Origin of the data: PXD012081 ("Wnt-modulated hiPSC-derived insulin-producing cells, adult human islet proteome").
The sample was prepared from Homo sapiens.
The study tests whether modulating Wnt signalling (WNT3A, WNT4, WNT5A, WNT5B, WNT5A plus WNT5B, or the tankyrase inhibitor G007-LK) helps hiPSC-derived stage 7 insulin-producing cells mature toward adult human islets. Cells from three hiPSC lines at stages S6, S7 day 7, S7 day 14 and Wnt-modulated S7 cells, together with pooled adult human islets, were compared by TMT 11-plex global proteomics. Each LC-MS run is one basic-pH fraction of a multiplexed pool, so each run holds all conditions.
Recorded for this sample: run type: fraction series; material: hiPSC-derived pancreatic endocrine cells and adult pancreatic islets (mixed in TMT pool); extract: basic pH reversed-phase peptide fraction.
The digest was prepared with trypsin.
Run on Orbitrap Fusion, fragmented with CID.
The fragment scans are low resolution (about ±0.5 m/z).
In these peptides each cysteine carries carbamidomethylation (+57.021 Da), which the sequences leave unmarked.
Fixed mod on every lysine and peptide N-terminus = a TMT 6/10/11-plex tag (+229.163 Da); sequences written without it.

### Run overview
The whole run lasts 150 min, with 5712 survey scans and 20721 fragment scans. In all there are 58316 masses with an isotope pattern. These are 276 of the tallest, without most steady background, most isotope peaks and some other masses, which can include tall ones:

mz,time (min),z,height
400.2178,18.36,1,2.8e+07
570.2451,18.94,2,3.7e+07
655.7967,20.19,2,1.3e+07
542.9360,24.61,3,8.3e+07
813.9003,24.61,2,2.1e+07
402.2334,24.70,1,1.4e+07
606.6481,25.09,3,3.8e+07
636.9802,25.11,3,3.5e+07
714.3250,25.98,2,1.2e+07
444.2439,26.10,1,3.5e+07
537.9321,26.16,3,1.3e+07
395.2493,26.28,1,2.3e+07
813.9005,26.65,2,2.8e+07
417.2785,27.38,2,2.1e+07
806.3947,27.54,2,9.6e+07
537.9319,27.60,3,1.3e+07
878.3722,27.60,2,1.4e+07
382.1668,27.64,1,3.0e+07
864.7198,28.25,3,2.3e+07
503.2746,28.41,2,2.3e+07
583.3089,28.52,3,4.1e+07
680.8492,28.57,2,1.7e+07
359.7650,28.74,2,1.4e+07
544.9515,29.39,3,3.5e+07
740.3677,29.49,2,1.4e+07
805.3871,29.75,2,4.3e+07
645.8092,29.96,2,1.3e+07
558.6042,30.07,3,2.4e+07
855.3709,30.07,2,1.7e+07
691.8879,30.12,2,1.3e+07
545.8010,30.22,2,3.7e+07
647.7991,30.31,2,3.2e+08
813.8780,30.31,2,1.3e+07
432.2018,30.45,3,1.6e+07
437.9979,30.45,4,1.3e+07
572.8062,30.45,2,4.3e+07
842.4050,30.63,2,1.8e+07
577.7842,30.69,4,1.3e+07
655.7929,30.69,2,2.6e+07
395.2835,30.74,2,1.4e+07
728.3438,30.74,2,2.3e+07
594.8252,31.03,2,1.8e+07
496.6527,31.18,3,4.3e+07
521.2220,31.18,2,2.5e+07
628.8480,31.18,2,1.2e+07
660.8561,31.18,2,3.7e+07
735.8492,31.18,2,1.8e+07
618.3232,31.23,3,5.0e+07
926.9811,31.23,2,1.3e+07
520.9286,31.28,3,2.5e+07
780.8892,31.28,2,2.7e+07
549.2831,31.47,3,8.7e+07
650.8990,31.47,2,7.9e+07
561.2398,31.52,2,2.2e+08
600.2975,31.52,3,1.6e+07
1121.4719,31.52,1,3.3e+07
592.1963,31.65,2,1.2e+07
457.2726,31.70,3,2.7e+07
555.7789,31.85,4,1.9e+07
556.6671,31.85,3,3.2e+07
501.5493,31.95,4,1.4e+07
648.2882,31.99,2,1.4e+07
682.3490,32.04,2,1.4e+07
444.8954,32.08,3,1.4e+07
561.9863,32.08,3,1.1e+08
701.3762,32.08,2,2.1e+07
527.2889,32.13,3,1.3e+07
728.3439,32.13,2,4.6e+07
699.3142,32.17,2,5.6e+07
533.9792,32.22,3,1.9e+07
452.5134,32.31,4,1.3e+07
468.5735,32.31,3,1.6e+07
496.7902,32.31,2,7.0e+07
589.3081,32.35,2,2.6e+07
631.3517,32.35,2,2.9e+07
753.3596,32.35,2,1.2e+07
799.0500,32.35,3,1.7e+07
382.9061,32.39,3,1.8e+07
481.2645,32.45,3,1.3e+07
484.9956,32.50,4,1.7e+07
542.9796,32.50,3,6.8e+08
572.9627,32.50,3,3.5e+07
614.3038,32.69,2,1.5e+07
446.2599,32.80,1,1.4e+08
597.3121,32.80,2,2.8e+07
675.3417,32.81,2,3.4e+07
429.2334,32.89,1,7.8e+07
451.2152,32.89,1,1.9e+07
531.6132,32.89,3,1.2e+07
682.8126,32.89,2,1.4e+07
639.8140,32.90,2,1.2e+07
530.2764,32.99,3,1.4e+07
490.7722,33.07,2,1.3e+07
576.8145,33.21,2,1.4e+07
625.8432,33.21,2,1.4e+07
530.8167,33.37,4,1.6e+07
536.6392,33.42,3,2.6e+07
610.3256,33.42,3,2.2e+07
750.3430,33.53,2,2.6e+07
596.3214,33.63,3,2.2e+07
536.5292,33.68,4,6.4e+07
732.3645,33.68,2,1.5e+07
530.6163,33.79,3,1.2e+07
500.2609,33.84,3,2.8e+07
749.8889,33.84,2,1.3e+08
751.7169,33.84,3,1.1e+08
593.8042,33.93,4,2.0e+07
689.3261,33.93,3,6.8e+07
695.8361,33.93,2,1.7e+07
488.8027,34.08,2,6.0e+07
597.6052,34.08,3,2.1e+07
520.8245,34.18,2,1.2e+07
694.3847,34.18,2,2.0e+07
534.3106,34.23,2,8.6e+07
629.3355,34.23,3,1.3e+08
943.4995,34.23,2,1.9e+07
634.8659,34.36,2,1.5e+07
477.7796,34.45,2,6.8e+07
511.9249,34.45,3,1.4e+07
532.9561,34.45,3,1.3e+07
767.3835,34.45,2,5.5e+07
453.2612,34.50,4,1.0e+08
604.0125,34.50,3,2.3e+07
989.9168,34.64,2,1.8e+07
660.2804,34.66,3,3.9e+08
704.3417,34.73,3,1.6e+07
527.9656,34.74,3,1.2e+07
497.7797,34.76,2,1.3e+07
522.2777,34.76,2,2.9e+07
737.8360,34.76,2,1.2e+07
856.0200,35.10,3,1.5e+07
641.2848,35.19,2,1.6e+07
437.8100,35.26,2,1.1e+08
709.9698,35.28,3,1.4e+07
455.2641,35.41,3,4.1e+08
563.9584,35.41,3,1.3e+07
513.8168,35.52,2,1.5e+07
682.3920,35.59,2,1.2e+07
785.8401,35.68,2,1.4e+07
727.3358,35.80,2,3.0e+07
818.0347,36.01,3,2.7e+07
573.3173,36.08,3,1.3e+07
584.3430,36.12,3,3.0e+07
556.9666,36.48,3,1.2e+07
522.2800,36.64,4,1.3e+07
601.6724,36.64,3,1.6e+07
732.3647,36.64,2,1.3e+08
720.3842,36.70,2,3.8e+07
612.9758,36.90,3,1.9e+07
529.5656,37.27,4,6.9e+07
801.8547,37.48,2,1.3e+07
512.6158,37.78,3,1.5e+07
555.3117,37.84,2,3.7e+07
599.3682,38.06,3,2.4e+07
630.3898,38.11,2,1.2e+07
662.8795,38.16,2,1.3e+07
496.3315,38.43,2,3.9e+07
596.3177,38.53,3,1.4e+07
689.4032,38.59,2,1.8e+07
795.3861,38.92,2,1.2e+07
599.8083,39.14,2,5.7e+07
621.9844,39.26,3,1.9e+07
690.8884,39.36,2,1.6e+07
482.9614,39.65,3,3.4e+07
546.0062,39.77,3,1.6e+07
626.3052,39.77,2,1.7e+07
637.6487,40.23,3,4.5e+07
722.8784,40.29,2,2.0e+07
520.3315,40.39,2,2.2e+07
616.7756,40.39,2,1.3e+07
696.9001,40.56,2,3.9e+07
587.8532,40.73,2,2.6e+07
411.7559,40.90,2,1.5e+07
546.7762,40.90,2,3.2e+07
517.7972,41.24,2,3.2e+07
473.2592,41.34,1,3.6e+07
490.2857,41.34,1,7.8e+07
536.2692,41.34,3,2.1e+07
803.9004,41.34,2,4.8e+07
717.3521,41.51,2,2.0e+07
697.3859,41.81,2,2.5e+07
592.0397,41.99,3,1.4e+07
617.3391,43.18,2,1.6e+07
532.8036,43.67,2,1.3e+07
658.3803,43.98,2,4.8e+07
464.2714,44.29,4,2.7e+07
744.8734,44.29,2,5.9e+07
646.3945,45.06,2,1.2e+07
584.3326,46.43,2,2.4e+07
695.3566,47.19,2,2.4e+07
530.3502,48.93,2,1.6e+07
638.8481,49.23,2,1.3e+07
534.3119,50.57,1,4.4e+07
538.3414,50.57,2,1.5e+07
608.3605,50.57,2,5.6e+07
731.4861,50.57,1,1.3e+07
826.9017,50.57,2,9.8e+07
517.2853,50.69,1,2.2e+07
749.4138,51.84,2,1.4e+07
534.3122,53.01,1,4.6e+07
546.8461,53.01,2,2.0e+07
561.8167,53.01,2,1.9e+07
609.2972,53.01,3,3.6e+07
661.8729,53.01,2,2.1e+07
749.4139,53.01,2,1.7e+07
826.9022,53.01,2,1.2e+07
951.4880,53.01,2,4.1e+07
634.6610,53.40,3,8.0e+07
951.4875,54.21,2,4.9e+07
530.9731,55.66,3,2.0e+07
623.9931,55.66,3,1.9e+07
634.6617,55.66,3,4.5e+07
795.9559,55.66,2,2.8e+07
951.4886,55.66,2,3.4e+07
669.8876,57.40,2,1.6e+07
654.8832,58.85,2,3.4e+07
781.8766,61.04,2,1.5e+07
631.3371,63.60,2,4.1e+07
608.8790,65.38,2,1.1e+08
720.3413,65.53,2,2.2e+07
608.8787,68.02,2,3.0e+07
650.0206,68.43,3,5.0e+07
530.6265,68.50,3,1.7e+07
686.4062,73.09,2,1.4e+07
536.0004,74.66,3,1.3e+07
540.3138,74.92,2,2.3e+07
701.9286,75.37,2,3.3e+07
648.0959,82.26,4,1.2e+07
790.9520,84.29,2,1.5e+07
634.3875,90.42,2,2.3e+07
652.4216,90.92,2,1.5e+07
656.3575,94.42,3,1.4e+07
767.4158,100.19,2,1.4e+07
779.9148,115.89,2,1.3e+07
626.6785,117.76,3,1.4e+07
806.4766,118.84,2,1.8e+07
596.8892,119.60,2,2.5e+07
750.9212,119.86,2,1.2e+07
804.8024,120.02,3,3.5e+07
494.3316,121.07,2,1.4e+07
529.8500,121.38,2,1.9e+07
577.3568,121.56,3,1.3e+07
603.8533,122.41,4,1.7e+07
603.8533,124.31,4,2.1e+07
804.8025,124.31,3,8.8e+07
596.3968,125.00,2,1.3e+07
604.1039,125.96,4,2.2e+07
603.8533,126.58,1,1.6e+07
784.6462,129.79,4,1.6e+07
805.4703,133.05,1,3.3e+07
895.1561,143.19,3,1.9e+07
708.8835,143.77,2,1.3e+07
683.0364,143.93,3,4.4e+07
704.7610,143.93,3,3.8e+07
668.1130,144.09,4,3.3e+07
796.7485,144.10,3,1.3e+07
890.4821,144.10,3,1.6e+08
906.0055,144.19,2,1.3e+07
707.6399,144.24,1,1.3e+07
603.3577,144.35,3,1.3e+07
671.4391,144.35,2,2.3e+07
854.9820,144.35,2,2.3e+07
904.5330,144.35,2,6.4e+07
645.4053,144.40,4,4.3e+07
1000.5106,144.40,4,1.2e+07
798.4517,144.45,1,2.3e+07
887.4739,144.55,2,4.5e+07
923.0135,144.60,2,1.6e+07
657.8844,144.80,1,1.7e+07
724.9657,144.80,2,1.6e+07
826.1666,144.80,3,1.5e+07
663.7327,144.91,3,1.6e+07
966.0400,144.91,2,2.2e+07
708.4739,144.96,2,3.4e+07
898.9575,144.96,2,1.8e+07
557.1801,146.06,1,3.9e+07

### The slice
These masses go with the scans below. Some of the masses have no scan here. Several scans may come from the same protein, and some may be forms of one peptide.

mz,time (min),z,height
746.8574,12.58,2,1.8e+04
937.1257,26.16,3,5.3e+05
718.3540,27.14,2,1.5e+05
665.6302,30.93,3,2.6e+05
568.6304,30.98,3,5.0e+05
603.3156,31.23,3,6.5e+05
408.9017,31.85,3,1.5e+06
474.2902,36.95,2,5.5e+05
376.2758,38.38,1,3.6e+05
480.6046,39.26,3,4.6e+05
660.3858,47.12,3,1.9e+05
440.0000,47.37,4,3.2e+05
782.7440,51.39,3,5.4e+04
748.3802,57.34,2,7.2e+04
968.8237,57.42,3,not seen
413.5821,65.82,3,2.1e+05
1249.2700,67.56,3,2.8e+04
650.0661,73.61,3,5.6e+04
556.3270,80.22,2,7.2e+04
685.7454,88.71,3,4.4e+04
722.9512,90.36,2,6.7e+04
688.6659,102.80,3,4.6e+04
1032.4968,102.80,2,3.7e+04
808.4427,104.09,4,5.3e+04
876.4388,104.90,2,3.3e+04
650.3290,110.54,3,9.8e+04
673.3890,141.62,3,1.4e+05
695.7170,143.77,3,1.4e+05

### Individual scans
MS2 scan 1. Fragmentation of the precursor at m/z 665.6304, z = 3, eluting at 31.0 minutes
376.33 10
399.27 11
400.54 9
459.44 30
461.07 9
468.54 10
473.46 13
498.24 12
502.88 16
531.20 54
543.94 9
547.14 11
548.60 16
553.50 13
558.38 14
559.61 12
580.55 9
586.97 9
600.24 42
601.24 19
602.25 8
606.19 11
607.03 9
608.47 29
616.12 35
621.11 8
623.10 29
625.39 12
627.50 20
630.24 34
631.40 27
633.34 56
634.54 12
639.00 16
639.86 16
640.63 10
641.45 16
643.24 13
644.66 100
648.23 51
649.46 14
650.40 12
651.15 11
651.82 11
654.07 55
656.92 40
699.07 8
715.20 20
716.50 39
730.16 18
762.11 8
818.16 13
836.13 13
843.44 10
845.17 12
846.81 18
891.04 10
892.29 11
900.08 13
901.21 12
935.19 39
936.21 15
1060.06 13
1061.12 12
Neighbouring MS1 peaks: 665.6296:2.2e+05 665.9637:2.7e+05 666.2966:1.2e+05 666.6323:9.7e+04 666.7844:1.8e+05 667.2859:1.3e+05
Rank 1: DAMDSSVCGQDPEAQR (confidence 0.99)
Protein: Sialate:O-sulfotransferase 1 (WSCD1, Q658N2)
Peaks accounted for:
- 531.20: y9++
- 547.14: b3
- 600.24: y5
- 601.24: y5 isotope
- 715.20: y6
- 818.16: b6-H2O
- 836.13: b6
- 843.44: y7
- 846.81: b14++
- 935.19: b7
- 936.21: b7 isotope

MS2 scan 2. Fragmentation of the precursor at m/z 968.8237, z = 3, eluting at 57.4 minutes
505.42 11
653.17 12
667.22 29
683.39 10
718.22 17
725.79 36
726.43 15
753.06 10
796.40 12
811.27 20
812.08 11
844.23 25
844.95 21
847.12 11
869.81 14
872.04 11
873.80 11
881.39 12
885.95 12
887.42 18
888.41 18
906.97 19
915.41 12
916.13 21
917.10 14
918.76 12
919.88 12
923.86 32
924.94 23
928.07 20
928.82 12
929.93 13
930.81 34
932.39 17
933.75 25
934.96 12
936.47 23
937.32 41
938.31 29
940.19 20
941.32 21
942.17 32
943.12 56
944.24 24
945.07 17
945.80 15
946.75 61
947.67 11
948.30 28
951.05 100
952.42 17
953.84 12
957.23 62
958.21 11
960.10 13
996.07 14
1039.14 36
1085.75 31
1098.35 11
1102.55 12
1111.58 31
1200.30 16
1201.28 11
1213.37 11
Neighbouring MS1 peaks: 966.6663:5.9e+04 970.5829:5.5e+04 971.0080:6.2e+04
Rank 1: not identified

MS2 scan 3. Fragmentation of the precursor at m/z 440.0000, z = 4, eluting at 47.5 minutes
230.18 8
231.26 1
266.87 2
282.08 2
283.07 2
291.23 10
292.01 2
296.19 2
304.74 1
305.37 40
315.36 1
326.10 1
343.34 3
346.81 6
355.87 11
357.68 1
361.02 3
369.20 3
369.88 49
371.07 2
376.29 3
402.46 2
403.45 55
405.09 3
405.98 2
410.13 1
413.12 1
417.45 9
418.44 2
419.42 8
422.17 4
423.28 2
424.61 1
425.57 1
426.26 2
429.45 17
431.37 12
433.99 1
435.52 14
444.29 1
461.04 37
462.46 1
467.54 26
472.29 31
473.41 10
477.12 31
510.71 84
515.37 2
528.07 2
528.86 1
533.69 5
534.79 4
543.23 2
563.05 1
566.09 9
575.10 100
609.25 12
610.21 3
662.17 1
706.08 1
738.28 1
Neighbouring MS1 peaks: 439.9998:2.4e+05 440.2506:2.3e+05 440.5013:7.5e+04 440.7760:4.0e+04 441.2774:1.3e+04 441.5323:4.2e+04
Rank 1: LEHEVDLCRK (confidence 0.99)
Protein: E3 ubiquitin-protein ligase HUWE1 (HUWE1, Q7Z6Z7)
Peaks accounted for:
- 266.87: y2++
- 305.37: b3++
- 343.34: b1
- 346.81: y3++
- 369.88: b4++
- 376.29: y1
- 403.45: y4++
- 419.42: b5++
- 429.45: y8+++
- 435.52: p-H2O++++
- 461.04: y5++
- 472.29: b2
- 473.41: b2 isotope
- 477.12: b6++
- 510.71: y6++
- 566.09: y7-H2O++
- 575.10: y7++
- 609.25: b3
- 610.21: b3 isotope

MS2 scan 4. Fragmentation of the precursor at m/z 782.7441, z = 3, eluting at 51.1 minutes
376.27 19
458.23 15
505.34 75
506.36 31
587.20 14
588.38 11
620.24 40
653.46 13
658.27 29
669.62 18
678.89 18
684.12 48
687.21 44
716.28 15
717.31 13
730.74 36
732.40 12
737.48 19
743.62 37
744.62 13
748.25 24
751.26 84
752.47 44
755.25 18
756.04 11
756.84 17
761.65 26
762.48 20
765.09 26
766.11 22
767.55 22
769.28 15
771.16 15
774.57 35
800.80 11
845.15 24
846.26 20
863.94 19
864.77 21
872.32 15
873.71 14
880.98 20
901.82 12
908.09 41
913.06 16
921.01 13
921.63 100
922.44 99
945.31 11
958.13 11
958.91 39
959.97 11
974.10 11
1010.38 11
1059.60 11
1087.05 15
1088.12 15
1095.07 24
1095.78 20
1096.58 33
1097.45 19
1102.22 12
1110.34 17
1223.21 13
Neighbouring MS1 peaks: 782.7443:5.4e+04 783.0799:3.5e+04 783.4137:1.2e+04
Rank 1: unidentified

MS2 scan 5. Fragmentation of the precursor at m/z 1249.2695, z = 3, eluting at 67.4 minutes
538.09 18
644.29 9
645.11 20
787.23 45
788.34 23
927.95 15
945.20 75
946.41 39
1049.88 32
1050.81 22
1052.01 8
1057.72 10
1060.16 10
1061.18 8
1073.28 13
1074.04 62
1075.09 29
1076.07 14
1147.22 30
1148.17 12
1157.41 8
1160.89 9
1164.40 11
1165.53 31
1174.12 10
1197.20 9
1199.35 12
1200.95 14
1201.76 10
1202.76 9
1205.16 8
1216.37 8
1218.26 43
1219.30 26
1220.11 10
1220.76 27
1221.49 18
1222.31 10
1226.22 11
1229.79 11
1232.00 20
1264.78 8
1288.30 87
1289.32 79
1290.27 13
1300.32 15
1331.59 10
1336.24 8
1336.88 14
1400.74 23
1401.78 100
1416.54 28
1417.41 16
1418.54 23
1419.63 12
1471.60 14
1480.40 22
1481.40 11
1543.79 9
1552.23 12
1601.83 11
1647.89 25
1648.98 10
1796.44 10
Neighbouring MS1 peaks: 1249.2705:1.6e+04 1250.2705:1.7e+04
Rank 1: REESPMDVDQPSPSAQDTQSIASDGTPQGEK (confidence 0.90)
Protein: E3 ubiquitin-protein ligase HUWE1 (HUWE1, Q7Z6Z7)
Peaks accounted for:
- 787.23: y5
- 788.34: y5 isotope
- 945.20: y7
- 1049.88: b17++
- 1060.16: y8
- 1073.28: y19++
- 1147.22: y9
- 1148.17: y9 isotope
- 1157.41: y21-NH3++
- 1164.40: b19++
- 1165.53: y21++
- 1218.26: y10
- 1219.30: y10 isotope
- 1229.79: y22++
- 1264.78: b21++
- 1288.30: b9
- 1289.32: b9 isotope
- 1300.32: b22++
- 1331.59: y11
- 1336.88: y24++
- 1400.74: b24++
- 1416.54: b10
- 1417.41: b10 isotope
- 1418.54: y12
- 1419.63: y12 isotope
- 1480.40: b26++

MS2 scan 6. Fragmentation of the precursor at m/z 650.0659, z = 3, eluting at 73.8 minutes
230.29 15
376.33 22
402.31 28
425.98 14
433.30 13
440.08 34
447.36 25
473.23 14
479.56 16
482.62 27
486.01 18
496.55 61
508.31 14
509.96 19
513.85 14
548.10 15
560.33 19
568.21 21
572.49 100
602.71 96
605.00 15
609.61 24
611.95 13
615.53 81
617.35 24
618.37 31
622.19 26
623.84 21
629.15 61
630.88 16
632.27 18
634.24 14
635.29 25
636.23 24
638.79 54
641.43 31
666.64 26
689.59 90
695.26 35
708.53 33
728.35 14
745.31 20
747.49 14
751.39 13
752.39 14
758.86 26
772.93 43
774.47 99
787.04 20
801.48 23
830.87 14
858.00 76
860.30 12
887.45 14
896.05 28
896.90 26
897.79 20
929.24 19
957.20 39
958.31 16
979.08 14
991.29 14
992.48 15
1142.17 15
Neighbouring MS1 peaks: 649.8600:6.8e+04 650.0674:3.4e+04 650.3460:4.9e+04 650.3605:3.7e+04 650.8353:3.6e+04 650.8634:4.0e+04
Rank 1: KYGALPDQGIAK (confidence 0.99)
Protein: Immunoglobulin-binding protein 1 (IGBP1, P78318)
Peaks accounted for:
- 376.33: y1
- 440.08: b4++
- 447.36: y2
- 479.56: y7++
- 496.55: b5++
- 560.33: y3
- 602.71: b7++
- 617.35: y4
- 666.64: b8++
- 695.26: b9++
- 745.31: y5
- 751.39: b10++
- 787.04: b11++

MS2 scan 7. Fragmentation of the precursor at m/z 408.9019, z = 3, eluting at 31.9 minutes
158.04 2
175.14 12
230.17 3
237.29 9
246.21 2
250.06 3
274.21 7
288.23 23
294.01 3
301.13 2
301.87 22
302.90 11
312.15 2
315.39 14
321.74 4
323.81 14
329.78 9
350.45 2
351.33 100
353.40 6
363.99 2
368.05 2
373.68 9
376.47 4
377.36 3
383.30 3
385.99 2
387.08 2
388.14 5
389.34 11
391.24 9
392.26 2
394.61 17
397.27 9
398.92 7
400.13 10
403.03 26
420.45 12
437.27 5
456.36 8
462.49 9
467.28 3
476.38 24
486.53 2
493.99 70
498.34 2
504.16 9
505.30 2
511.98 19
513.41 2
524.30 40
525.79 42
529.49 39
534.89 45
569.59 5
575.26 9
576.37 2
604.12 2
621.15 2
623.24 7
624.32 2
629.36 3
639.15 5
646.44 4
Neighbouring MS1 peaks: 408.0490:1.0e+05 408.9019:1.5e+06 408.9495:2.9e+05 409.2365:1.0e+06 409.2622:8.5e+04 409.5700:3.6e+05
Rank 1: SRLDSYVR (confidence 0.99)
Protein: Trafficking protein particle complex subunit 1 (TRAPPC1, Q9Y5R8)
Peaks accounted for:
- 175.14: y1
- 237.29: b2++
- 274.21: y2
- 351.33: b4++
- 394.61: b5++
- 403.03: p-H2O+++
- 437.27: y3
- 476.38: b6++
- 524.30: y4
- 525.79: b7++

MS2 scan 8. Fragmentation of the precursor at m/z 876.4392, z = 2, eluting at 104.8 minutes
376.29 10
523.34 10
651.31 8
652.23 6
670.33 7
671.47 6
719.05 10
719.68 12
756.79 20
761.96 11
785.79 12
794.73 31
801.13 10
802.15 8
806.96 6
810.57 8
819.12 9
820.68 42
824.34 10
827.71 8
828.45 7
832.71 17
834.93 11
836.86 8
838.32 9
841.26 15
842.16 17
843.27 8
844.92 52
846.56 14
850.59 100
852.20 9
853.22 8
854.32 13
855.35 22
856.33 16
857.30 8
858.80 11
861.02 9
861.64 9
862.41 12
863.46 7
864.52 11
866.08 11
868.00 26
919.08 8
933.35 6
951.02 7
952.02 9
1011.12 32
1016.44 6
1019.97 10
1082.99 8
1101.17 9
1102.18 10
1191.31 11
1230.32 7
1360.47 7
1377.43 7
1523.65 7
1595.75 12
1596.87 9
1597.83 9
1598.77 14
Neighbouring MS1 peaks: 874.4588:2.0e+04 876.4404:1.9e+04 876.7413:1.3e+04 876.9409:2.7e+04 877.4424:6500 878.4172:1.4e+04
Rank 1: YEEGNEMFFK (confidence 0.90)
Protein: Tubulin--tyrosine ligase (TTL, Q8NG68)
Peaks accounted for:
- 376.29: y1
- 523.34: y2
- 651.31: b3
- 670.33: y3
- 933.35: b6-H2O

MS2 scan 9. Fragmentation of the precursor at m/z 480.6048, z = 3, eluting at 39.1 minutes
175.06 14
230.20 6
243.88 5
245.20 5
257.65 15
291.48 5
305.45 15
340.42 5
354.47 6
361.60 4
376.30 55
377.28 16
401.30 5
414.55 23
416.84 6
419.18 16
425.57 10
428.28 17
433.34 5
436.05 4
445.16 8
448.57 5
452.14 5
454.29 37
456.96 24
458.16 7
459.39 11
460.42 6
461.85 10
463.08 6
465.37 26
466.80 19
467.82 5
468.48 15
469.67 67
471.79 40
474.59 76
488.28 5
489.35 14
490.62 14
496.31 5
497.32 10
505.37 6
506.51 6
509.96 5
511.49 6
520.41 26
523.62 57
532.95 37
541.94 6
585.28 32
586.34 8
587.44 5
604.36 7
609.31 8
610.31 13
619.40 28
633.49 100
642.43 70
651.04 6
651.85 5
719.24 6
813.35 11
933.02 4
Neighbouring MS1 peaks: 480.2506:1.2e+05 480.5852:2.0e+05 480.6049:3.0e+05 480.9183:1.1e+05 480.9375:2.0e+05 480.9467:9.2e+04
Rank 1: QRLPMPSPER (confidence 0.99)
Protein: Large ribosomal subunit protein uL29m (MRPL47, Q9HD33)
Peaks accounted for:
- 175.06: y1
- 257.65: b2++
- 401.30: y3
- 419.18: b5-H2O++
- 428.28: b5++
- 474.59: p-H2O+++
- 488.28: y4
- 496.31: b2-H2O
- 497.32: b2-NH3
- 520.41: b7++
- 532.95: y9-H2O++
- 541.94: y9++
- 585.28: y5
- 586.34: y5 isotope
- 609.31: b3-H2O
- 610.31: b3-NH3
- 633.49: b9++
- 813.35: y7

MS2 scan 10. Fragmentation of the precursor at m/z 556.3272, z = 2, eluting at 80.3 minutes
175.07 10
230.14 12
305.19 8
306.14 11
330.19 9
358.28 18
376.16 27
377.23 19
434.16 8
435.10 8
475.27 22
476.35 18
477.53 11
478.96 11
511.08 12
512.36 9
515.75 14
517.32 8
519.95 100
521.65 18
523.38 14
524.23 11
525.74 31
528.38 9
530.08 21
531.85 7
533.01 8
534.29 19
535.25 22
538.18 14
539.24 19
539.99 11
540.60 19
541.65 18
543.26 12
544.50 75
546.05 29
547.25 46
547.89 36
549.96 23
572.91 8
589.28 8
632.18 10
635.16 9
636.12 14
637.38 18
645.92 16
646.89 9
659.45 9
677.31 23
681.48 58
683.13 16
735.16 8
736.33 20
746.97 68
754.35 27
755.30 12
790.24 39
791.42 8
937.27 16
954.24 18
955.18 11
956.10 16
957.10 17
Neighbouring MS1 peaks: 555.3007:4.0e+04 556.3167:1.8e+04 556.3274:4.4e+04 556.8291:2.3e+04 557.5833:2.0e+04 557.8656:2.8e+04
Rank 1: QATFLFR (confidence 0.98)
Protein: UAP56-interacting factor (FYTTD1, Q96QD9)
Peaks accounted for:
- 175.07: y1
- 330.19: a1
- 358.28: b1
- 530.08: b3
- 547.25: p-H2O++
- 677.31: b4
- 683.13: y5
- 736.33: y6-H2O
- 754.35: y6
- 755.30: y6 isotope
- 790.24: b5
- 791.42: b5 isotope
- 937.27: b6

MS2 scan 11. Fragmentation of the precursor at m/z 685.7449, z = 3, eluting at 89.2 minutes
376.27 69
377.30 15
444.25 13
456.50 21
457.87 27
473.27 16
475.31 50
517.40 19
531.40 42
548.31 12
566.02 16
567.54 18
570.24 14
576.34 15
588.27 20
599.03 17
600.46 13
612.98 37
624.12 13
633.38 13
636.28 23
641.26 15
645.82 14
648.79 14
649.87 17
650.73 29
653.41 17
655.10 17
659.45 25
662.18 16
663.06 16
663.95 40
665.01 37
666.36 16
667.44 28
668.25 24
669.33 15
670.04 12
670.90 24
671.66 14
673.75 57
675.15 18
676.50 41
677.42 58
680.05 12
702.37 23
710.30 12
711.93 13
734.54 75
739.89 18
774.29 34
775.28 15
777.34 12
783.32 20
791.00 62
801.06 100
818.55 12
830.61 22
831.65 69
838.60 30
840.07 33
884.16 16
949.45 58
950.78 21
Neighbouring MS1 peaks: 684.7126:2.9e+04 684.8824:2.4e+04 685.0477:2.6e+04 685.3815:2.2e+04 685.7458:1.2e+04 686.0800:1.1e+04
Rank 1: KQAQFYENIVK (confidence 0.99)
Protein: Dedicator of cytokinesis protein 1 (DOCK1, Q14185)
Peaks accounted for:
- 376.27: y1
- 377.30: y1 isotope
- 457.87: b4++
- 475.31: y2
- 531.40: b5++
- 588.27: y3
- 612.98: b6++
- 670.90: y9++
- 677.42: b7++
- 680.05: p-H2O+++
- 702.37: y4
- 734.54: b8++
- 791.00: b9++
- 831.65: y5 or b10-H2O++

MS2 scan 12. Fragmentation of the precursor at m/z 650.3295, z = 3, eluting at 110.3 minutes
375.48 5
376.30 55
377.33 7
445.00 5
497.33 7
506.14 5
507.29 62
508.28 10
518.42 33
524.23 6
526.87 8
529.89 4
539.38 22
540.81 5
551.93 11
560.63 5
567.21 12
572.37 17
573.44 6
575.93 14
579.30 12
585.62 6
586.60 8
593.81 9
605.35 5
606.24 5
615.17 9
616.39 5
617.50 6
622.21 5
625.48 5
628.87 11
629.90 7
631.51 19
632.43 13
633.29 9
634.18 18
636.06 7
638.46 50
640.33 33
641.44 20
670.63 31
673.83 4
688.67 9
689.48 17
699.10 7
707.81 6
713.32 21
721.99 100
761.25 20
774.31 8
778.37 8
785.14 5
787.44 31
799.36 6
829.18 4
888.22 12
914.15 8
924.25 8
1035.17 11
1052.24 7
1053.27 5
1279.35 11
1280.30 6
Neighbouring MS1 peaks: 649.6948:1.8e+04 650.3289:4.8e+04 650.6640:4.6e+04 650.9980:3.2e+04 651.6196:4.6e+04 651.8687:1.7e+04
Rank 1: LTN(deam)SQNFDEYMK (confidence 0.65); or LTNSQ(deam)NFDEYMK (confidence 0.20); or LTNSQN(deam)FDEYMK (confidence 0.15)
Too few site-determining ions to place the modification firmly.
Protein: Fatty acid-binding protein, brain (FABP7, O15540)
Peaks accounted for under the best match:
- 376.30: y1
- 377.33: y1 isotope
- 507.29: y2
- 508.28: y2 isotope
- 518.42: b7++
- 575.93: b8++
- 579.30: y7-H2O++
- 640.33: b9++
- 721.99: b10++
- 774.31: b5
- 778.37: b11-H2O++
- 787.44: b11++
- 799.36: y4
- 888.22: b6
- 914.15: y5
- 1035.17: b7
- 1279.35: b9
- 1280.30: b9 isotope

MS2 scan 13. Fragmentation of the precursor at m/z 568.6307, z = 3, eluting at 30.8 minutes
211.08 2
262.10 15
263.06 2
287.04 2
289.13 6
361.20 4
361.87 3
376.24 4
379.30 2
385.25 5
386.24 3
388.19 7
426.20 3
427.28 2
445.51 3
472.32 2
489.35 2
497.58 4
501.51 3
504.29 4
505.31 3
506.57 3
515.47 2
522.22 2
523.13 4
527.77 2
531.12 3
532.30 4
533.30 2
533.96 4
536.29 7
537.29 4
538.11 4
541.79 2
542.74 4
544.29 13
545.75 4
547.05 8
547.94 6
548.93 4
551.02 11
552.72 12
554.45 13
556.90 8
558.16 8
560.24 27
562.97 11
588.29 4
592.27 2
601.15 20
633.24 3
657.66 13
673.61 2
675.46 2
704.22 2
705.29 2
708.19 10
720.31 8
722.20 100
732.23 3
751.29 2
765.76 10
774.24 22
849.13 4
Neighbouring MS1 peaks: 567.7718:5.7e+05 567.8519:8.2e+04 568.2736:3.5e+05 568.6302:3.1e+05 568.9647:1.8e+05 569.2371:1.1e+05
Rank 1: Q(deam)LERENAELESR (confidence 0.70); or QLEREN(deam)AELESR (confidence 0.25)
Too few site-determining ions to place the modification firmly.
Peaks accounted for under the best match:
- 262.10: y2
- 472.32: b2
- 504.29: y4
- 552.72: y9++
- 562.97: p-H2O+++
- 601.15: b8++ or b3
- 633.24: y5
- 657.66: b9++
- 704.22: y6
- 722.20: b10++
- 765.76: b11++

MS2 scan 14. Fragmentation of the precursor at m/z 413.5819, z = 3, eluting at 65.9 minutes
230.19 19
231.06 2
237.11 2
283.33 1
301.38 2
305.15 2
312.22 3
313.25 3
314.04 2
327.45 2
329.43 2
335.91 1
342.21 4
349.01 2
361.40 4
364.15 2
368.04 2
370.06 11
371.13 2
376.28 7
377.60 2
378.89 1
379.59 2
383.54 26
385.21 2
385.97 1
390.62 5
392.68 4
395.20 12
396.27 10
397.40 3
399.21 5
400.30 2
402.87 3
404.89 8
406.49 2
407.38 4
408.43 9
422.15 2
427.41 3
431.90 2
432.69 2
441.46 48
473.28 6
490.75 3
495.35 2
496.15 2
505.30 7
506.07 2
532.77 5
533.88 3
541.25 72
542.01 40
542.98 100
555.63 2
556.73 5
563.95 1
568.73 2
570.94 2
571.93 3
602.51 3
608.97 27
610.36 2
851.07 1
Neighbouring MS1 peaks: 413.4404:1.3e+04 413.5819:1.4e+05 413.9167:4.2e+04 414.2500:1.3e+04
Rank 1: DQGVHPK (confidence 0.75)
Protein: Protocadherin Fat 4 (FAT4, Q6V0I7), if the peptide is right
Peaks accounted for:
- 376.28: y1
- 383.54: b5++ or y5++

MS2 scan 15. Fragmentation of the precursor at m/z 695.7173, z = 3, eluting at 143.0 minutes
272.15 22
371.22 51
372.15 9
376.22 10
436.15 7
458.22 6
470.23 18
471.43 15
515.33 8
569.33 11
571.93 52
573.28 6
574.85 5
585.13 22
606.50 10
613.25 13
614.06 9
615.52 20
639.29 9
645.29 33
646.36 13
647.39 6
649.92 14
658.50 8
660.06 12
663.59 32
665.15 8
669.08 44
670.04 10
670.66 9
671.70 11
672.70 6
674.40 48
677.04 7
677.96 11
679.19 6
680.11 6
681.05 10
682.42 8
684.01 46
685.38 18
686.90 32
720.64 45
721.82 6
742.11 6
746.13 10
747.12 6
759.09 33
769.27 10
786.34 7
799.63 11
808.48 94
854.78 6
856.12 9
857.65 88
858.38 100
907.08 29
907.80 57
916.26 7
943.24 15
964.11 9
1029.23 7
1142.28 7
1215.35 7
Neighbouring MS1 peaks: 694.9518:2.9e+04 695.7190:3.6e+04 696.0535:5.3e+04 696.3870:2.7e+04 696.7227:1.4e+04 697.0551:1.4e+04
Rank 1: TVN(deam)ELQNLSSAEVVVPR (confidence 0.80)
Protein: Insulin-like growth factor 2 mRNA-binding protein 3 (IGF2BP3, O00425), if the peptide is right
Peaks accounted for:
- 272.15: y2
- 371.22: y3
- 372.15: y3 isotope
- 470.23: y4
- 515.33: b7++
- 569.33: y5
- 571.93: b8++
- 606.50: b9-H2O++
- 615.52: b9++
- 649.92: y12++ or b10-H2O++
- 674.40: b4
- 685.38: b11-H2O++
- 759.09: b12++
- 769.27: y7 or b5-H2O
- 799.63: b13-H2O++
- 808.48: b13++
- 858.38: b14++
- 907.80: b15++

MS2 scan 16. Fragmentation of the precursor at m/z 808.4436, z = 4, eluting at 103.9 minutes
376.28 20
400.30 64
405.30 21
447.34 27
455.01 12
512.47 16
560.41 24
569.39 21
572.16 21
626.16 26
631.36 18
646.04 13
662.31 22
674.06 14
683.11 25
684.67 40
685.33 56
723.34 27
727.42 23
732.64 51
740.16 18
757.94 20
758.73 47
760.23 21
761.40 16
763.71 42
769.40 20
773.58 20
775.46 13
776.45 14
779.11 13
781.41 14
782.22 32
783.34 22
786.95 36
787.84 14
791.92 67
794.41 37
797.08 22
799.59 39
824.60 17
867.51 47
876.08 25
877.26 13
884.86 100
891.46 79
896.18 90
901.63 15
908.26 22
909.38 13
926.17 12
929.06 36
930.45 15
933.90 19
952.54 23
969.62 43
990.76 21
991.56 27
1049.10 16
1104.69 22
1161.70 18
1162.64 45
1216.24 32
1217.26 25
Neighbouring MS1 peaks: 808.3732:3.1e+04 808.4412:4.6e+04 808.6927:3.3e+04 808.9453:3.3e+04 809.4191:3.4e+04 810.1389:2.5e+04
Rank 1: HHAAYVN(deam)NLNVTEEKYQEALAK (confidence 0.75); or HHAAYVNN(deam)LNVTEEKYQEALAK (confidence 0.15)
Too few site-determining ions to place the modification firmly.
Protein: Superoxide dismutase [Mn], mitochondrial (SOD2, P04179)
Peaks accounted for under the best match:
- 376.28: y1
- 405.30: b5++
- 447.34: y2
- 455.01: b6++
- 512.47: b7++
- 560.41: y3
- 569.39: b8++
- 626.16: b9++
- 631.36: y4
- 683.11: b10++
- 732.64: b11++
- 867.51: b18+++
- 884.86: y11++
- 891.46: b19+++
- 929.06: b20+++
- 933.90: y12++
- 1104.69: y15++

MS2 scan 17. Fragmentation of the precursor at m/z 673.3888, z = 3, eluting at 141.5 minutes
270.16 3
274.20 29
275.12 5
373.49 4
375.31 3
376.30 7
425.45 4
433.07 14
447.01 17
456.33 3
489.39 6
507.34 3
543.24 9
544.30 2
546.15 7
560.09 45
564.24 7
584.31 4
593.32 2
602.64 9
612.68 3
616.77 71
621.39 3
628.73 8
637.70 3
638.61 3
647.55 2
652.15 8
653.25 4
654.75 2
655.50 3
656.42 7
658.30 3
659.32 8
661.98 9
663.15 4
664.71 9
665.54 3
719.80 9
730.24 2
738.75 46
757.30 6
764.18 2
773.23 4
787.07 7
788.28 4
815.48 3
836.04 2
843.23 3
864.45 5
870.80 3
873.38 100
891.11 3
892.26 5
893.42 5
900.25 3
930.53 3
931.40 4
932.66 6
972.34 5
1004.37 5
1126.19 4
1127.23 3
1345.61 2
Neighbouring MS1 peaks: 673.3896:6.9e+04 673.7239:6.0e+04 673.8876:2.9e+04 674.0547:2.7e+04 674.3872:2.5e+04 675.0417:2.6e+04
Rank 1: KTGFPEIIMPGDVR (confidence 0.99)
Protein: Dedicator of cytokinesis protein 1 (DOCK1, Q14185)
Peaks accounted for:
- 274.20: y2
- 447.01: b4++
- 543.24: y5
- 544.30: y5 isotope
- 560.09: b6++
- 616.77: b7++
- 664.71: b8-NH3++
- 738.75: b9++
- 815.48: b11++
- 873.38: b12++
- 900.25: y8

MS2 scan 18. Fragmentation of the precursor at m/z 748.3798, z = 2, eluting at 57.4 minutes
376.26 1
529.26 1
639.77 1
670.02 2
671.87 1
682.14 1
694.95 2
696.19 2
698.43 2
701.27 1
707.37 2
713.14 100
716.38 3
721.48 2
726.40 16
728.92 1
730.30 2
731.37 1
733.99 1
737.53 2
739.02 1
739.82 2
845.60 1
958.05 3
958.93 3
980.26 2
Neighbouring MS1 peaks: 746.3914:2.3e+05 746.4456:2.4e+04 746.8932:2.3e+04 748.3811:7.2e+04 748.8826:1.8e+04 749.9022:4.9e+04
Rank 1: unknown

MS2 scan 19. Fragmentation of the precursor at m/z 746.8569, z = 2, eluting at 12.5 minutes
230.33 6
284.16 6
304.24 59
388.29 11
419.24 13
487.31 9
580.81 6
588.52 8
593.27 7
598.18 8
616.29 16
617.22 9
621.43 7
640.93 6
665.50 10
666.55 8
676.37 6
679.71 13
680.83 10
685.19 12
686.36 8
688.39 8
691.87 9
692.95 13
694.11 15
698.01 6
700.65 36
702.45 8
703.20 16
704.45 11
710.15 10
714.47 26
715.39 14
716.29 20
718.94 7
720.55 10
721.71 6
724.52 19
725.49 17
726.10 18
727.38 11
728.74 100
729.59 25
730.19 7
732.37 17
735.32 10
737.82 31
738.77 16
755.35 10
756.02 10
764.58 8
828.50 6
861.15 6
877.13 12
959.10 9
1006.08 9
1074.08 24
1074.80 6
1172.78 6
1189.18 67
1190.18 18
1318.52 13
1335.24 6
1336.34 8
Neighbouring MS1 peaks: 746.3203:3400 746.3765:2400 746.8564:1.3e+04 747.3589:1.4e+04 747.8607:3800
Rank 1: SAVESGQADDER (confidence 0.99)
Protein: Immunoglobulin-binding protein 1 (IGBP1, P78318)
Peaks accounted for:
- 304.24: y2
- 388.29: b2
- 419.24: y3
- 487.31: b3
- 598.18: b4-H2O
- 616.29: b4
- 685.19: b5-H2O
- 703.20: b5
- 737.82: p-H2O++
- 877.13: y8
- 1006.08: y9
- 1189.18: b10
- 1190.18: b10 isotope
- 1318.52: b11

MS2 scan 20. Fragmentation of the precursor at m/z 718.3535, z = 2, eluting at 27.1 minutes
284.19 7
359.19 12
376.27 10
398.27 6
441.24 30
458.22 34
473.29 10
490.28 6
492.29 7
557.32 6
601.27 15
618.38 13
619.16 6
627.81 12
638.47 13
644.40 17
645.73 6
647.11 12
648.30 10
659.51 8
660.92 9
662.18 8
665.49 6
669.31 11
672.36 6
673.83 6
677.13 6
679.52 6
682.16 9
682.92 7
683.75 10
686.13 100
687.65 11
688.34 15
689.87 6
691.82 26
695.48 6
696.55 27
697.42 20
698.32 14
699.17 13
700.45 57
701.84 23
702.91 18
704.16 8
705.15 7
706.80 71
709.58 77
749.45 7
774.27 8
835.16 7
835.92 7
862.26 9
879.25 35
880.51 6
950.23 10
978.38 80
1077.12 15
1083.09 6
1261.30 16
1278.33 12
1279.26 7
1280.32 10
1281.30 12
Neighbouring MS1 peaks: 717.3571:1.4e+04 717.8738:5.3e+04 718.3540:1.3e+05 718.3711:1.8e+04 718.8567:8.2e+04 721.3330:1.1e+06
Rank 1: ENQDYVPGER (confidence 0.98)
Protein: Plexin-B1 (PLXNB1, O43157)
Peaks accounted for:
- 359.19: b1
- 458.22: y4
- 473.29: b2
- 557.32: y5
- 601.27: b3
- 688.34: a4
- 709.58: p-H2O++
- 835.16: y7
- 862.26: b5-NH3
- 879.25: b5
- 978.38: b6
- 1261.30: b9

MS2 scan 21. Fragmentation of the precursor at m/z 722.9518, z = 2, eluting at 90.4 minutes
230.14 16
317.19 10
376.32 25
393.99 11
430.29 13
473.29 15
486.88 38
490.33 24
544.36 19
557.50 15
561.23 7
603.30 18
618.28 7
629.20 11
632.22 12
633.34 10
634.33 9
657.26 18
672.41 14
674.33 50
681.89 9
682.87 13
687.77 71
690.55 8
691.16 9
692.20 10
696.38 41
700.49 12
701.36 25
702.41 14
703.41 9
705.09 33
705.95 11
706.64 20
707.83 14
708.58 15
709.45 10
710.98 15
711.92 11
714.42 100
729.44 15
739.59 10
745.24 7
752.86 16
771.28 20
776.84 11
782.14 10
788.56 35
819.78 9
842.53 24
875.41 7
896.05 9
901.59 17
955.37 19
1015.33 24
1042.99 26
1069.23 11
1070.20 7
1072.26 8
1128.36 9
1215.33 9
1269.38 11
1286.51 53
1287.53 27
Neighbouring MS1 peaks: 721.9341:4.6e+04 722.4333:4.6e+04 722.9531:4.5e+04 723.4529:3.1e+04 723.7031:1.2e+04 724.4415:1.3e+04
Rank 1: SLGAVNLQGK (confidence 0.90)
Protein: Golgi-associated RAB2 interactor protein 4 (GARIN4, Q8IYT1)
Peaks accounted for:
- 317.19: b1
- 376.32: y1
- 430.29: b2
- 486.88: b3
- 561.23: y3
- 657.26: b5
- 674.33: y4
- 771.28: b6
- 788.56: y5
- 1015.33: y8
- 1128.36: y9

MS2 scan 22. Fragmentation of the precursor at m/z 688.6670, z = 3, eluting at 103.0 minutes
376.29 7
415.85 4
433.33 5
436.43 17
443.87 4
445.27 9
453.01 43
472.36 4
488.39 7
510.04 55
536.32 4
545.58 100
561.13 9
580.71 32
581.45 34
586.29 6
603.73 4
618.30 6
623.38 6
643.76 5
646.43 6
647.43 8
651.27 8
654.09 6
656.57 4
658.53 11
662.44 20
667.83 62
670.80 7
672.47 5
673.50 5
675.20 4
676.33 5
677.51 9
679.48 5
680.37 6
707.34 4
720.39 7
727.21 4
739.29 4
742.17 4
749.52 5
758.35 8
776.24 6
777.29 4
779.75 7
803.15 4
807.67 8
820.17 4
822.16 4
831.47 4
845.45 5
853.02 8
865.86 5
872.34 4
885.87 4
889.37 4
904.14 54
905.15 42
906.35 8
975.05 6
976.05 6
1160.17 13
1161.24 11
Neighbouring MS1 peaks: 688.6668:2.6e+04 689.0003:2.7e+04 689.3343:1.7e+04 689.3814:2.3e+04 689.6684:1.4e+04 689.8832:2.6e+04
Rank 1: MAADASLEAAPCWTGAGR (confidence 0.90)
Protein: Glypican-2 (GPC2, Q8N158)
Peaks accounted for:
- 445.27: b7++
- 453.01: y8++
- 488.39: y9++
- 545.58: b9++
- 580.71: b10++
- 618.30: b4
- 758.35: b6-H2O
- 776.24: b6
- 889.37: b7
- 904.14: y8

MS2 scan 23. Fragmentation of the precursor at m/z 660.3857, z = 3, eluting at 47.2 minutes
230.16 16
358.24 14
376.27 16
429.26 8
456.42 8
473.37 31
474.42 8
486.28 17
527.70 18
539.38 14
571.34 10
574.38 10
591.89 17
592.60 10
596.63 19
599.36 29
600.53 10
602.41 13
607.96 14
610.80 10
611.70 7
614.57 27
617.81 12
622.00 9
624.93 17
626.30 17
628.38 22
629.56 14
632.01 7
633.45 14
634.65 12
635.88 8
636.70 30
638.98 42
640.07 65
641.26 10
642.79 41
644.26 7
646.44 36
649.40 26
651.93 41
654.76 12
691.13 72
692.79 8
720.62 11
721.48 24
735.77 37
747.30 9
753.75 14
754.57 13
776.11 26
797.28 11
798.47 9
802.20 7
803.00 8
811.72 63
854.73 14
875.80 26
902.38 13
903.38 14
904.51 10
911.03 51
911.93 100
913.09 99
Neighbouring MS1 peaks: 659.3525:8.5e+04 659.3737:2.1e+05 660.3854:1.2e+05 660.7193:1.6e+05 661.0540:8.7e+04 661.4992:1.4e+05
Rank 1: QAGIPKEEEYK (confidence 0.99)
Protein: Trafficking protein particle complex subunit 1 (TRAPPC1, Q9Y5R8)
Peaks accounted for:
- 358.24: b1
- 376.27: y1
- 429.26: b2
- 486.28: b3
- 527.70: b6++
- 539.38: y2
- 591.89: b7++
- 599.36: b4
- 600.53: b4 isotope
- 642.79: y6++
- 691.13: y7++
- 776.11: y9++
- 797.28: y4
- 811.72: y10++

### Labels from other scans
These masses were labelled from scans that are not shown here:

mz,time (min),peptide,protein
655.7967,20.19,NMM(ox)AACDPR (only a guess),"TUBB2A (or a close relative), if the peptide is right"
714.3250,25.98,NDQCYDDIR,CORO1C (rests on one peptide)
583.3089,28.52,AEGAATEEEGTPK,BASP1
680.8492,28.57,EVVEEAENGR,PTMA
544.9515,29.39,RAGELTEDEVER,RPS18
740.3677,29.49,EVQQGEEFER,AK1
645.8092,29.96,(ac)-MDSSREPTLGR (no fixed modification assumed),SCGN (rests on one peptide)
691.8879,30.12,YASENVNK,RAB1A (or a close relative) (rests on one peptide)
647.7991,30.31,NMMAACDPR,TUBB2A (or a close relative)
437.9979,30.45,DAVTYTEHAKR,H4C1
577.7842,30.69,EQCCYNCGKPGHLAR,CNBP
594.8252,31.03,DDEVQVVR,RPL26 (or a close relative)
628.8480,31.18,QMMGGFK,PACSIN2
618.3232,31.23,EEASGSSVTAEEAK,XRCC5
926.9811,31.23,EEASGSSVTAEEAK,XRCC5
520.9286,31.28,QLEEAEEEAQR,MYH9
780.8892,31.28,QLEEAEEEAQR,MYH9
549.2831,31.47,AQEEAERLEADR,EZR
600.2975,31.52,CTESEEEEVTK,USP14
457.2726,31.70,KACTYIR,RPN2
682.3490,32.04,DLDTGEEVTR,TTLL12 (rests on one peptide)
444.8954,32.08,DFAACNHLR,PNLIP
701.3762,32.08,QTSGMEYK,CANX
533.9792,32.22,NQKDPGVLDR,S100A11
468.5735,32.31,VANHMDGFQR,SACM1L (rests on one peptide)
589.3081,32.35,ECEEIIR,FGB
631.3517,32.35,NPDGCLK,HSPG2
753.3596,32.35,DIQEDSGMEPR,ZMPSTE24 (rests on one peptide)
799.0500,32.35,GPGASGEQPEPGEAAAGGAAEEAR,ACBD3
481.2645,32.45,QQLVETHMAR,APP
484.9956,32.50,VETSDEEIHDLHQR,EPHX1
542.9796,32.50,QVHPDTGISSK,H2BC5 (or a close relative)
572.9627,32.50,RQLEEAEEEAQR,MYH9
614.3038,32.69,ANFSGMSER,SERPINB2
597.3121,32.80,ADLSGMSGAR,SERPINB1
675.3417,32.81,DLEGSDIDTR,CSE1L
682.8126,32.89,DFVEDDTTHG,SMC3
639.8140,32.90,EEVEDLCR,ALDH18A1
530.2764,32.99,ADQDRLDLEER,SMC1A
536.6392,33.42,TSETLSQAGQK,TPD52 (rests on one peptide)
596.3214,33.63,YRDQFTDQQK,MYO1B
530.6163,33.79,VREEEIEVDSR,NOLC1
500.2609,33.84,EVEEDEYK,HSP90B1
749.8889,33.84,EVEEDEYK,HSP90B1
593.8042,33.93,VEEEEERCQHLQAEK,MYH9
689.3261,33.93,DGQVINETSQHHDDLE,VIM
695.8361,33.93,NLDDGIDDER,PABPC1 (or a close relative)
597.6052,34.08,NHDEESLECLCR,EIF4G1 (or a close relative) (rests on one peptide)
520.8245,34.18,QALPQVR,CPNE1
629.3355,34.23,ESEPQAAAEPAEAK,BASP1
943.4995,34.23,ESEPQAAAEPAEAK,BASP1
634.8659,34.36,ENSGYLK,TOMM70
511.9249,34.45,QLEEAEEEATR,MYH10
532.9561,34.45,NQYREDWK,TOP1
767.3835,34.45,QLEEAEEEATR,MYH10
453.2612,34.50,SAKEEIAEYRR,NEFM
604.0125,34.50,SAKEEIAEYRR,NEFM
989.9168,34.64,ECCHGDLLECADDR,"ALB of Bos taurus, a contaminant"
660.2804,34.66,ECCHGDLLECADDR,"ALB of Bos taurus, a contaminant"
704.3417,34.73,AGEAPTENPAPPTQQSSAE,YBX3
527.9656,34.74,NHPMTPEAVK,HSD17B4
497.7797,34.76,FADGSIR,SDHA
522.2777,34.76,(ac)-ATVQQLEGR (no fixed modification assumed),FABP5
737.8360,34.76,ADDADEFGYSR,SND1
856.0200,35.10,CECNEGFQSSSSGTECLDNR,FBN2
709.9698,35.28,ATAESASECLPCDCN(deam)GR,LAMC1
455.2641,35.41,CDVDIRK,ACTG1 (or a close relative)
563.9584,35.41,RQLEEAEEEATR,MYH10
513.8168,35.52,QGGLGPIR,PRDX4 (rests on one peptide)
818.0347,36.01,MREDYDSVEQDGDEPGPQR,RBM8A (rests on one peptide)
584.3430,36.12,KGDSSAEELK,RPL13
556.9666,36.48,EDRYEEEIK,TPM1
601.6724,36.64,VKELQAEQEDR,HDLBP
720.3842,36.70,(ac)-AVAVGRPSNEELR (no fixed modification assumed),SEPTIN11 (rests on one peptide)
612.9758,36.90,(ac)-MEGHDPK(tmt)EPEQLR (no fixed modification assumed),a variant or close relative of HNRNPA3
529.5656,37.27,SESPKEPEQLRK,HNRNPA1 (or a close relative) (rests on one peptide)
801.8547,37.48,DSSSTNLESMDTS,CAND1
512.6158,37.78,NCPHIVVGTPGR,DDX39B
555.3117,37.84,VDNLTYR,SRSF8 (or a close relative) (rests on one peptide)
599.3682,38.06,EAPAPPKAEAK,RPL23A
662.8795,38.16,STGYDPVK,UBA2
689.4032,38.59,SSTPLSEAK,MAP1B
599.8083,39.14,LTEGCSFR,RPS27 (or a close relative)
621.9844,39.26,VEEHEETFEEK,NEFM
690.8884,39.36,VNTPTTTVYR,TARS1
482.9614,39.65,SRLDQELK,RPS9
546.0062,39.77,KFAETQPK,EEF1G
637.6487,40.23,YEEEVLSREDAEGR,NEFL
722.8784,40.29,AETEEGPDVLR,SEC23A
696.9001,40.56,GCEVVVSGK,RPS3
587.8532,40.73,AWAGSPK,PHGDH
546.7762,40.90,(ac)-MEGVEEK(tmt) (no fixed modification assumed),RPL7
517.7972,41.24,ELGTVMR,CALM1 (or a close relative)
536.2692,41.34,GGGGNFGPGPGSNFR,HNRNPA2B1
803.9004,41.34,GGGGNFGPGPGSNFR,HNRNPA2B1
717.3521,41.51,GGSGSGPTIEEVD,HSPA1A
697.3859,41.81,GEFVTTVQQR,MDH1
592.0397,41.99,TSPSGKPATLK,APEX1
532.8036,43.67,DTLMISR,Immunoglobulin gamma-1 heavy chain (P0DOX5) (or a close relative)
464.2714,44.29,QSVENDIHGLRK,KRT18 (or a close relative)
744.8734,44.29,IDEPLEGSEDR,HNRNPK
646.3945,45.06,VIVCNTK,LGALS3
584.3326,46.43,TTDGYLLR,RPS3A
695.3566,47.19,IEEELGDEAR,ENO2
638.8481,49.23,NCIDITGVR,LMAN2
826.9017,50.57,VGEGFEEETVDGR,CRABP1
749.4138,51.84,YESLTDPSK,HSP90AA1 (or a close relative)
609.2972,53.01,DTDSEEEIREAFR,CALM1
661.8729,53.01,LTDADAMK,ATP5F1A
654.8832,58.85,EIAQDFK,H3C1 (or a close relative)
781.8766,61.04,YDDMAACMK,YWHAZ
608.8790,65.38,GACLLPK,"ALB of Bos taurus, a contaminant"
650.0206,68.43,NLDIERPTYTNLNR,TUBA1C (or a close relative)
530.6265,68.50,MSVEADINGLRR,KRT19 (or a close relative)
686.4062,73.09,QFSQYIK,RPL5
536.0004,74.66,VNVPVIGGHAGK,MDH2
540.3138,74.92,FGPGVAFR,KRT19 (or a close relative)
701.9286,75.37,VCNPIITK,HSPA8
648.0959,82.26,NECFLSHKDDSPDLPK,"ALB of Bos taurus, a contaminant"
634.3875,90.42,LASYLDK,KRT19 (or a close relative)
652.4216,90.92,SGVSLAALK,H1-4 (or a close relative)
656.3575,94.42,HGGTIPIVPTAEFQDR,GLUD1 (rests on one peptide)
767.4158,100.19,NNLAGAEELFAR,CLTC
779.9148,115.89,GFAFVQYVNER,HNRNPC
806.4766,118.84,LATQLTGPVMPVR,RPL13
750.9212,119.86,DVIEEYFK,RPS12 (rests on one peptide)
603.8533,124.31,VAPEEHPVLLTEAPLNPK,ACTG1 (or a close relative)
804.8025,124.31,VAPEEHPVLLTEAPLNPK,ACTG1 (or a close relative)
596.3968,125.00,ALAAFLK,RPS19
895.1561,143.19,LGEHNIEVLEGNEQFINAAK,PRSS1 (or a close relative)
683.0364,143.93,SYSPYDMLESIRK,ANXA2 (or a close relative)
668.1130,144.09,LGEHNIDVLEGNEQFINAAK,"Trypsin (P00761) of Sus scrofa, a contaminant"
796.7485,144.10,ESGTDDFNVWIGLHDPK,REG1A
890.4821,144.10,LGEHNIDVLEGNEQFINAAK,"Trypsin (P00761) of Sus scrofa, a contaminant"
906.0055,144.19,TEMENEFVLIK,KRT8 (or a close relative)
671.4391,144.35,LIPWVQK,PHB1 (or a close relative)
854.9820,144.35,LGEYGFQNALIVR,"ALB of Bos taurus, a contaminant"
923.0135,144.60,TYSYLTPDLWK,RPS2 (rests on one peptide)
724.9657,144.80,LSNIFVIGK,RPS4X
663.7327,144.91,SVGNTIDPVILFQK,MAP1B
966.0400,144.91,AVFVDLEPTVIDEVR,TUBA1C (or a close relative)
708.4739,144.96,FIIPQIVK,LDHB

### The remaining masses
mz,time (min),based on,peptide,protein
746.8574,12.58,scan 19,SAVESGQADDER,IGBP1
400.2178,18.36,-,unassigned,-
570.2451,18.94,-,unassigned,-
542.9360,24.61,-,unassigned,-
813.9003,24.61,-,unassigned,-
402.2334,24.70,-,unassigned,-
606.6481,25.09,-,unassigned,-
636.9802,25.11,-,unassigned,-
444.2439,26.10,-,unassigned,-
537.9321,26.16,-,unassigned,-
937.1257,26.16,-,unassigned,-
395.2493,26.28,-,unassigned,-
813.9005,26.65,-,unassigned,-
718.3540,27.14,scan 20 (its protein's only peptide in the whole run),ENQDYVPGER,PLXNB1 (rests on one peptide)
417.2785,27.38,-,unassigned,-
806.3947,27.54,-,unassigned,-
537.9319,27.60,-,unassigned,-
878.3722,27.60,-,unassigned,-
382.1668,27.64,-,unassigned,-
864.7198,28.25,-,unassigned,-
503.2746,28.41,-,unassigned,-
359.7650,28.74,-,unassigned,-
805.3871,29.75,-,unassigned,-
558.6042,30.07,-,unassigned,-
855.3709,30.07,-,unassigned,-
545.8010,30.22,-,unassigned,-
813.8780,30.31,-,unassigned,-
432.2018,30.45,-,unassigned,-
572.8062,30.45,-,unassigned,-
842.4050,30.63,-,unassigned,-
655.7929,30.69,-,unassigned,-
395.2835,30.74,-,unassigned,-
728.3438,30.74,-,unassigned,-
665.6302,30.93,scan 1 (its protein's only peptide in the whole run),DAMDSSVCGQDPEAQR,WSCD1 (rests on one peptide)
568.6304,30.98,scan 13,Q(deam)LERENAELESR (site uncertain),-
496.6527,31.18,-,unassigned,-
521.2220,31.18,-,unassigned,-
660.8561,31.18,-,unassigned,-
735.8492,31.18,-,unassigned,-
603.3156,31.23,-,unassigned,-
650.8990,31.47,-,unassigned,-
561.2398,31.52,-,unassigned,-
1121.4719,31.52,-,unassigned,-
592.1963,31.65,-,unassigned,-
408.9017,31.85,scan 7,SRLDSYVR,TRAPPC1
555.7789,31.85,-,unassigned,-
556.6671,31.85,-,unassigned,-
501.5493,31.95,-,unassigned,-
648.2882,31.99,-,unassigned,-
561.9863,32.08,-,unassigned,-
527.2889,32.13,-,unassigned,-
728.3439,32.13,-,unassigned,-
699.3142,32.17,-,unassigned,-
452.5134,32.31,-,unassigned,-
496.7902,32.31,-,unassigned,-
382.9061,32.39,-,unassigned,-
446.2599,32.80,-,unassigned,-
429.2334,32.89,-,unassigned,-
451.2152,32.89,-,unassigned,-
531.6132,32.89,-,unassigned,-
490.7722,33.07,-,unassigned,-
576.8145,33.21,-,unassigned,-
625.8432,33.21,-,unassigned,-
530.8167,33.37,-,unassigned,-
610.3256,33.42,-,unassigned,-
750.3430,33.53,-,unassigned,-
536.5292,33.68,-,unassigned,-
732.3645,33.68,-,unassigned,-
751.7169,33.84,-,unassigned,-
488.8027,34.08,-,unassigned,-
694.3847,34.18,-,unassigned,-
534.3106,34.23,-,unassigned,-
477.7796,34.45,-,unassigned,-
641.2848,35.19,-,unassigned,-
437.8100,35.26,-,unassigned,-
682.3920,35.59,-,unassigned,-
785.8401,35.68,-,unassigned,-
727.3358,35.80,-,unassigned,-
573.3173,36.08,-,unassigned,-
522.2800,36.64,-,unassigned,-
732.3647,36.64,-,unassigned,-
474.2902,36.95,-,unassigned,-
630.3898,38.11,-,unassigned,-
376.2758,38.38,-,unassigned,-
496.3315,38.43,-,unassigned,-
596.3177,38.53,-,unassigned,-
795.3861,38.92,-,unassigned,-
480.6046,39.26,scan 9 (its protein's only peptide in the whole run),QRLPMPSPER,MRPL47 (rests on one peptide)
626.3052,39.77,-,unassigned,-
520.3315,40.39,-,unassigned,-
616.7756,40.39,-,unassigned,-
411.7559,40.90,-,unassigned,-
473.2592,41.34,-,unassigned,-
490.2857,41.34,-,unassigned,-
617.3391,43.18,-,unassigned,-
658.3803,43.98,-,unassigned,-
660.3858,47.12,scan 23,QAGIPKEEEYK,TRAPPC1
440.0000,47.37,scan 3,LEHEVDLCRK,HUWE1
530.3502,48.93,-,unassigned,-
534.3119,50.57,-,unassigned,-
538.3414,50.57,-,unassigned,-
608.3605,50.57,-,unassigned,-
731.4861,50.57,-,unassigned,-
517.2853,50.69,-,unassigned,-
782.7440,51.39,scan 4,unassigned,-
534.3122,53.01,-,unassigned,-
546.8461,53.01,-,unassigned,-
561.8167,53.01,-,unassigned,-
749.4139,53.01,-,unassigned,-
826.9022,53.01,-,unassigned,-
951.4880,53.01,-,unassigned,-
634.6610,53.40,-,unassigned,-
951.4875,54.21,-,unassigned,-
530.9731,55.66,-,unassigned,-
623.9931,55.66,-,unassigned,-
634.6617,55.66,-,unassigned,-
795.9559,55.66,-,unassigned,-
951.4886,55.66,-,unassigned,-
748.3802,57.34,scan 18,unassigned,-
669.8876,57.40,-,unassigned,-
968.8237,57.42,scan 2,unassigned,-
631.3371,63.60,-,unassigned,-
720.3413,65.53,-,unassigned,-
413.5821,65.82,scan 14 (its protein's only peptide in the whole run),DQGVHPK (uncertain),"FAT4, if the peptide is right (rests on one peptide)"
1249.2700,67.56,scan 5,REESPMDVDQPSPSAQDTQSIASDGTPQGEK,HUWE1
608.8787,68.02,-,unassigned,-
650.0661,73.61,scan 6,KYGALPDQGIAK,IGBP1
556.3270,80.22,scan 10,QATFLFR,FYTTD1
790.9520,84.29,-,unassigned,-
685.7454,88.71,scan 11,KQAQFYENIVK,DOCK1
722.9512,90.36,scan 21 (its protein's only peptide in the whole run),SLGAVNLQGK,GARIN4 (rests on one peptide)
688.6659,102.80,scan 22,MAADASLEAAPCWTGAGR,GPC2
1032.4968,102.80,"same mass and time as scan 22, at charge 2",MAADASLEAAPCWTGAGR,GPC2
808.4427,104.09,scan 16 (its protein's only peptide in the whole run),HHAAYVN(deam)NLNVTEEKYQEALAK (site uncertain),SOD2 (rests on one peptide)
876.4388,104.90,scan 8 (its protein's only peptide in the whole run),YEEGNEMFFK,TTL (rests on one peptide)
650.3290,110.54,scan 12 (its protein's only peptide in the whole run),LTN(deam)SQNFDEYMK (site uncertain),FABP7 (rests on one peptide)
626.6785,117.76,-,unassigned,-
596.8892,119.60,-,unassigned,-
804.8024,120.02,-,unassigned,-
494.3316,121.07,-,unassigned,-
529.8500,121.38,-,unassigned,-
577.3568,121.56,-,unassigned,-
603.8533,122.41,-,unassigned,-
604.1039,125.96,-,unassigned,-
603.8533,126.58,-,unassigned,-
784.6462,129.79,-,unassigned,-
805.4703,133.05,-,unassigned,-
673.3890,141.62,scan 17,KTGFPEIIMPGDVR,DOCK1
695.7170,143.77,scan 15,TVN(deam)ELQNLSSAEVVVPR (uncertain),"IGF2BP3, if the peptide is right"
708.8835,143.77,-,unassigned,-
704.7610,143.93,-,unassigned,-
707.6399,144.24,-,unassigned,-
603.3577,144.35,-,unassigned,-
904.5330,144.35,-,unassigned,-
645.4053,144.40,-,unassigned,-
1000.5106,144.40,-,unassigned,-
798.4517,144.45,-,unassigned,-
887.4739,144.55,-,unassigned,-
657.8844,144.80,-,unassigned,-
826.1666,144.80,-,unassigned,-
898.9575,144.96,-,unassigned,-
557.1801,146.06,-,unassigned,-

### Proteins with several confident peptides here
- Scans 3 and 5: 2 peptides of E3 ubiquitin-protein ligase HUWE1 (HUWE1, Q7Z6Z7). These scans cover residues 460-469 and 3805-3835 of its 4374 residues.
- Scans 6 and 19: 2 peptides of Immunoglobulin-binding protein 1 (IGBP1, P78318). These scans cover residues 177-188 and 276-287 of its 339 residues.
- Scans 7 and 23: 2 peptides of Trafficking protein particle complex subunit 1 (TRAPPC1, Q9Y5R8). These scans cover residues 26-36 and 128-135 of its 145 residues.
- Scans 11 and 17: 2 peptides of Dedicator of cytokinesis protein 1 (DOCK1, Q14185). These scans cover residues 412-425 and 1320-1330 of its 1865 residues.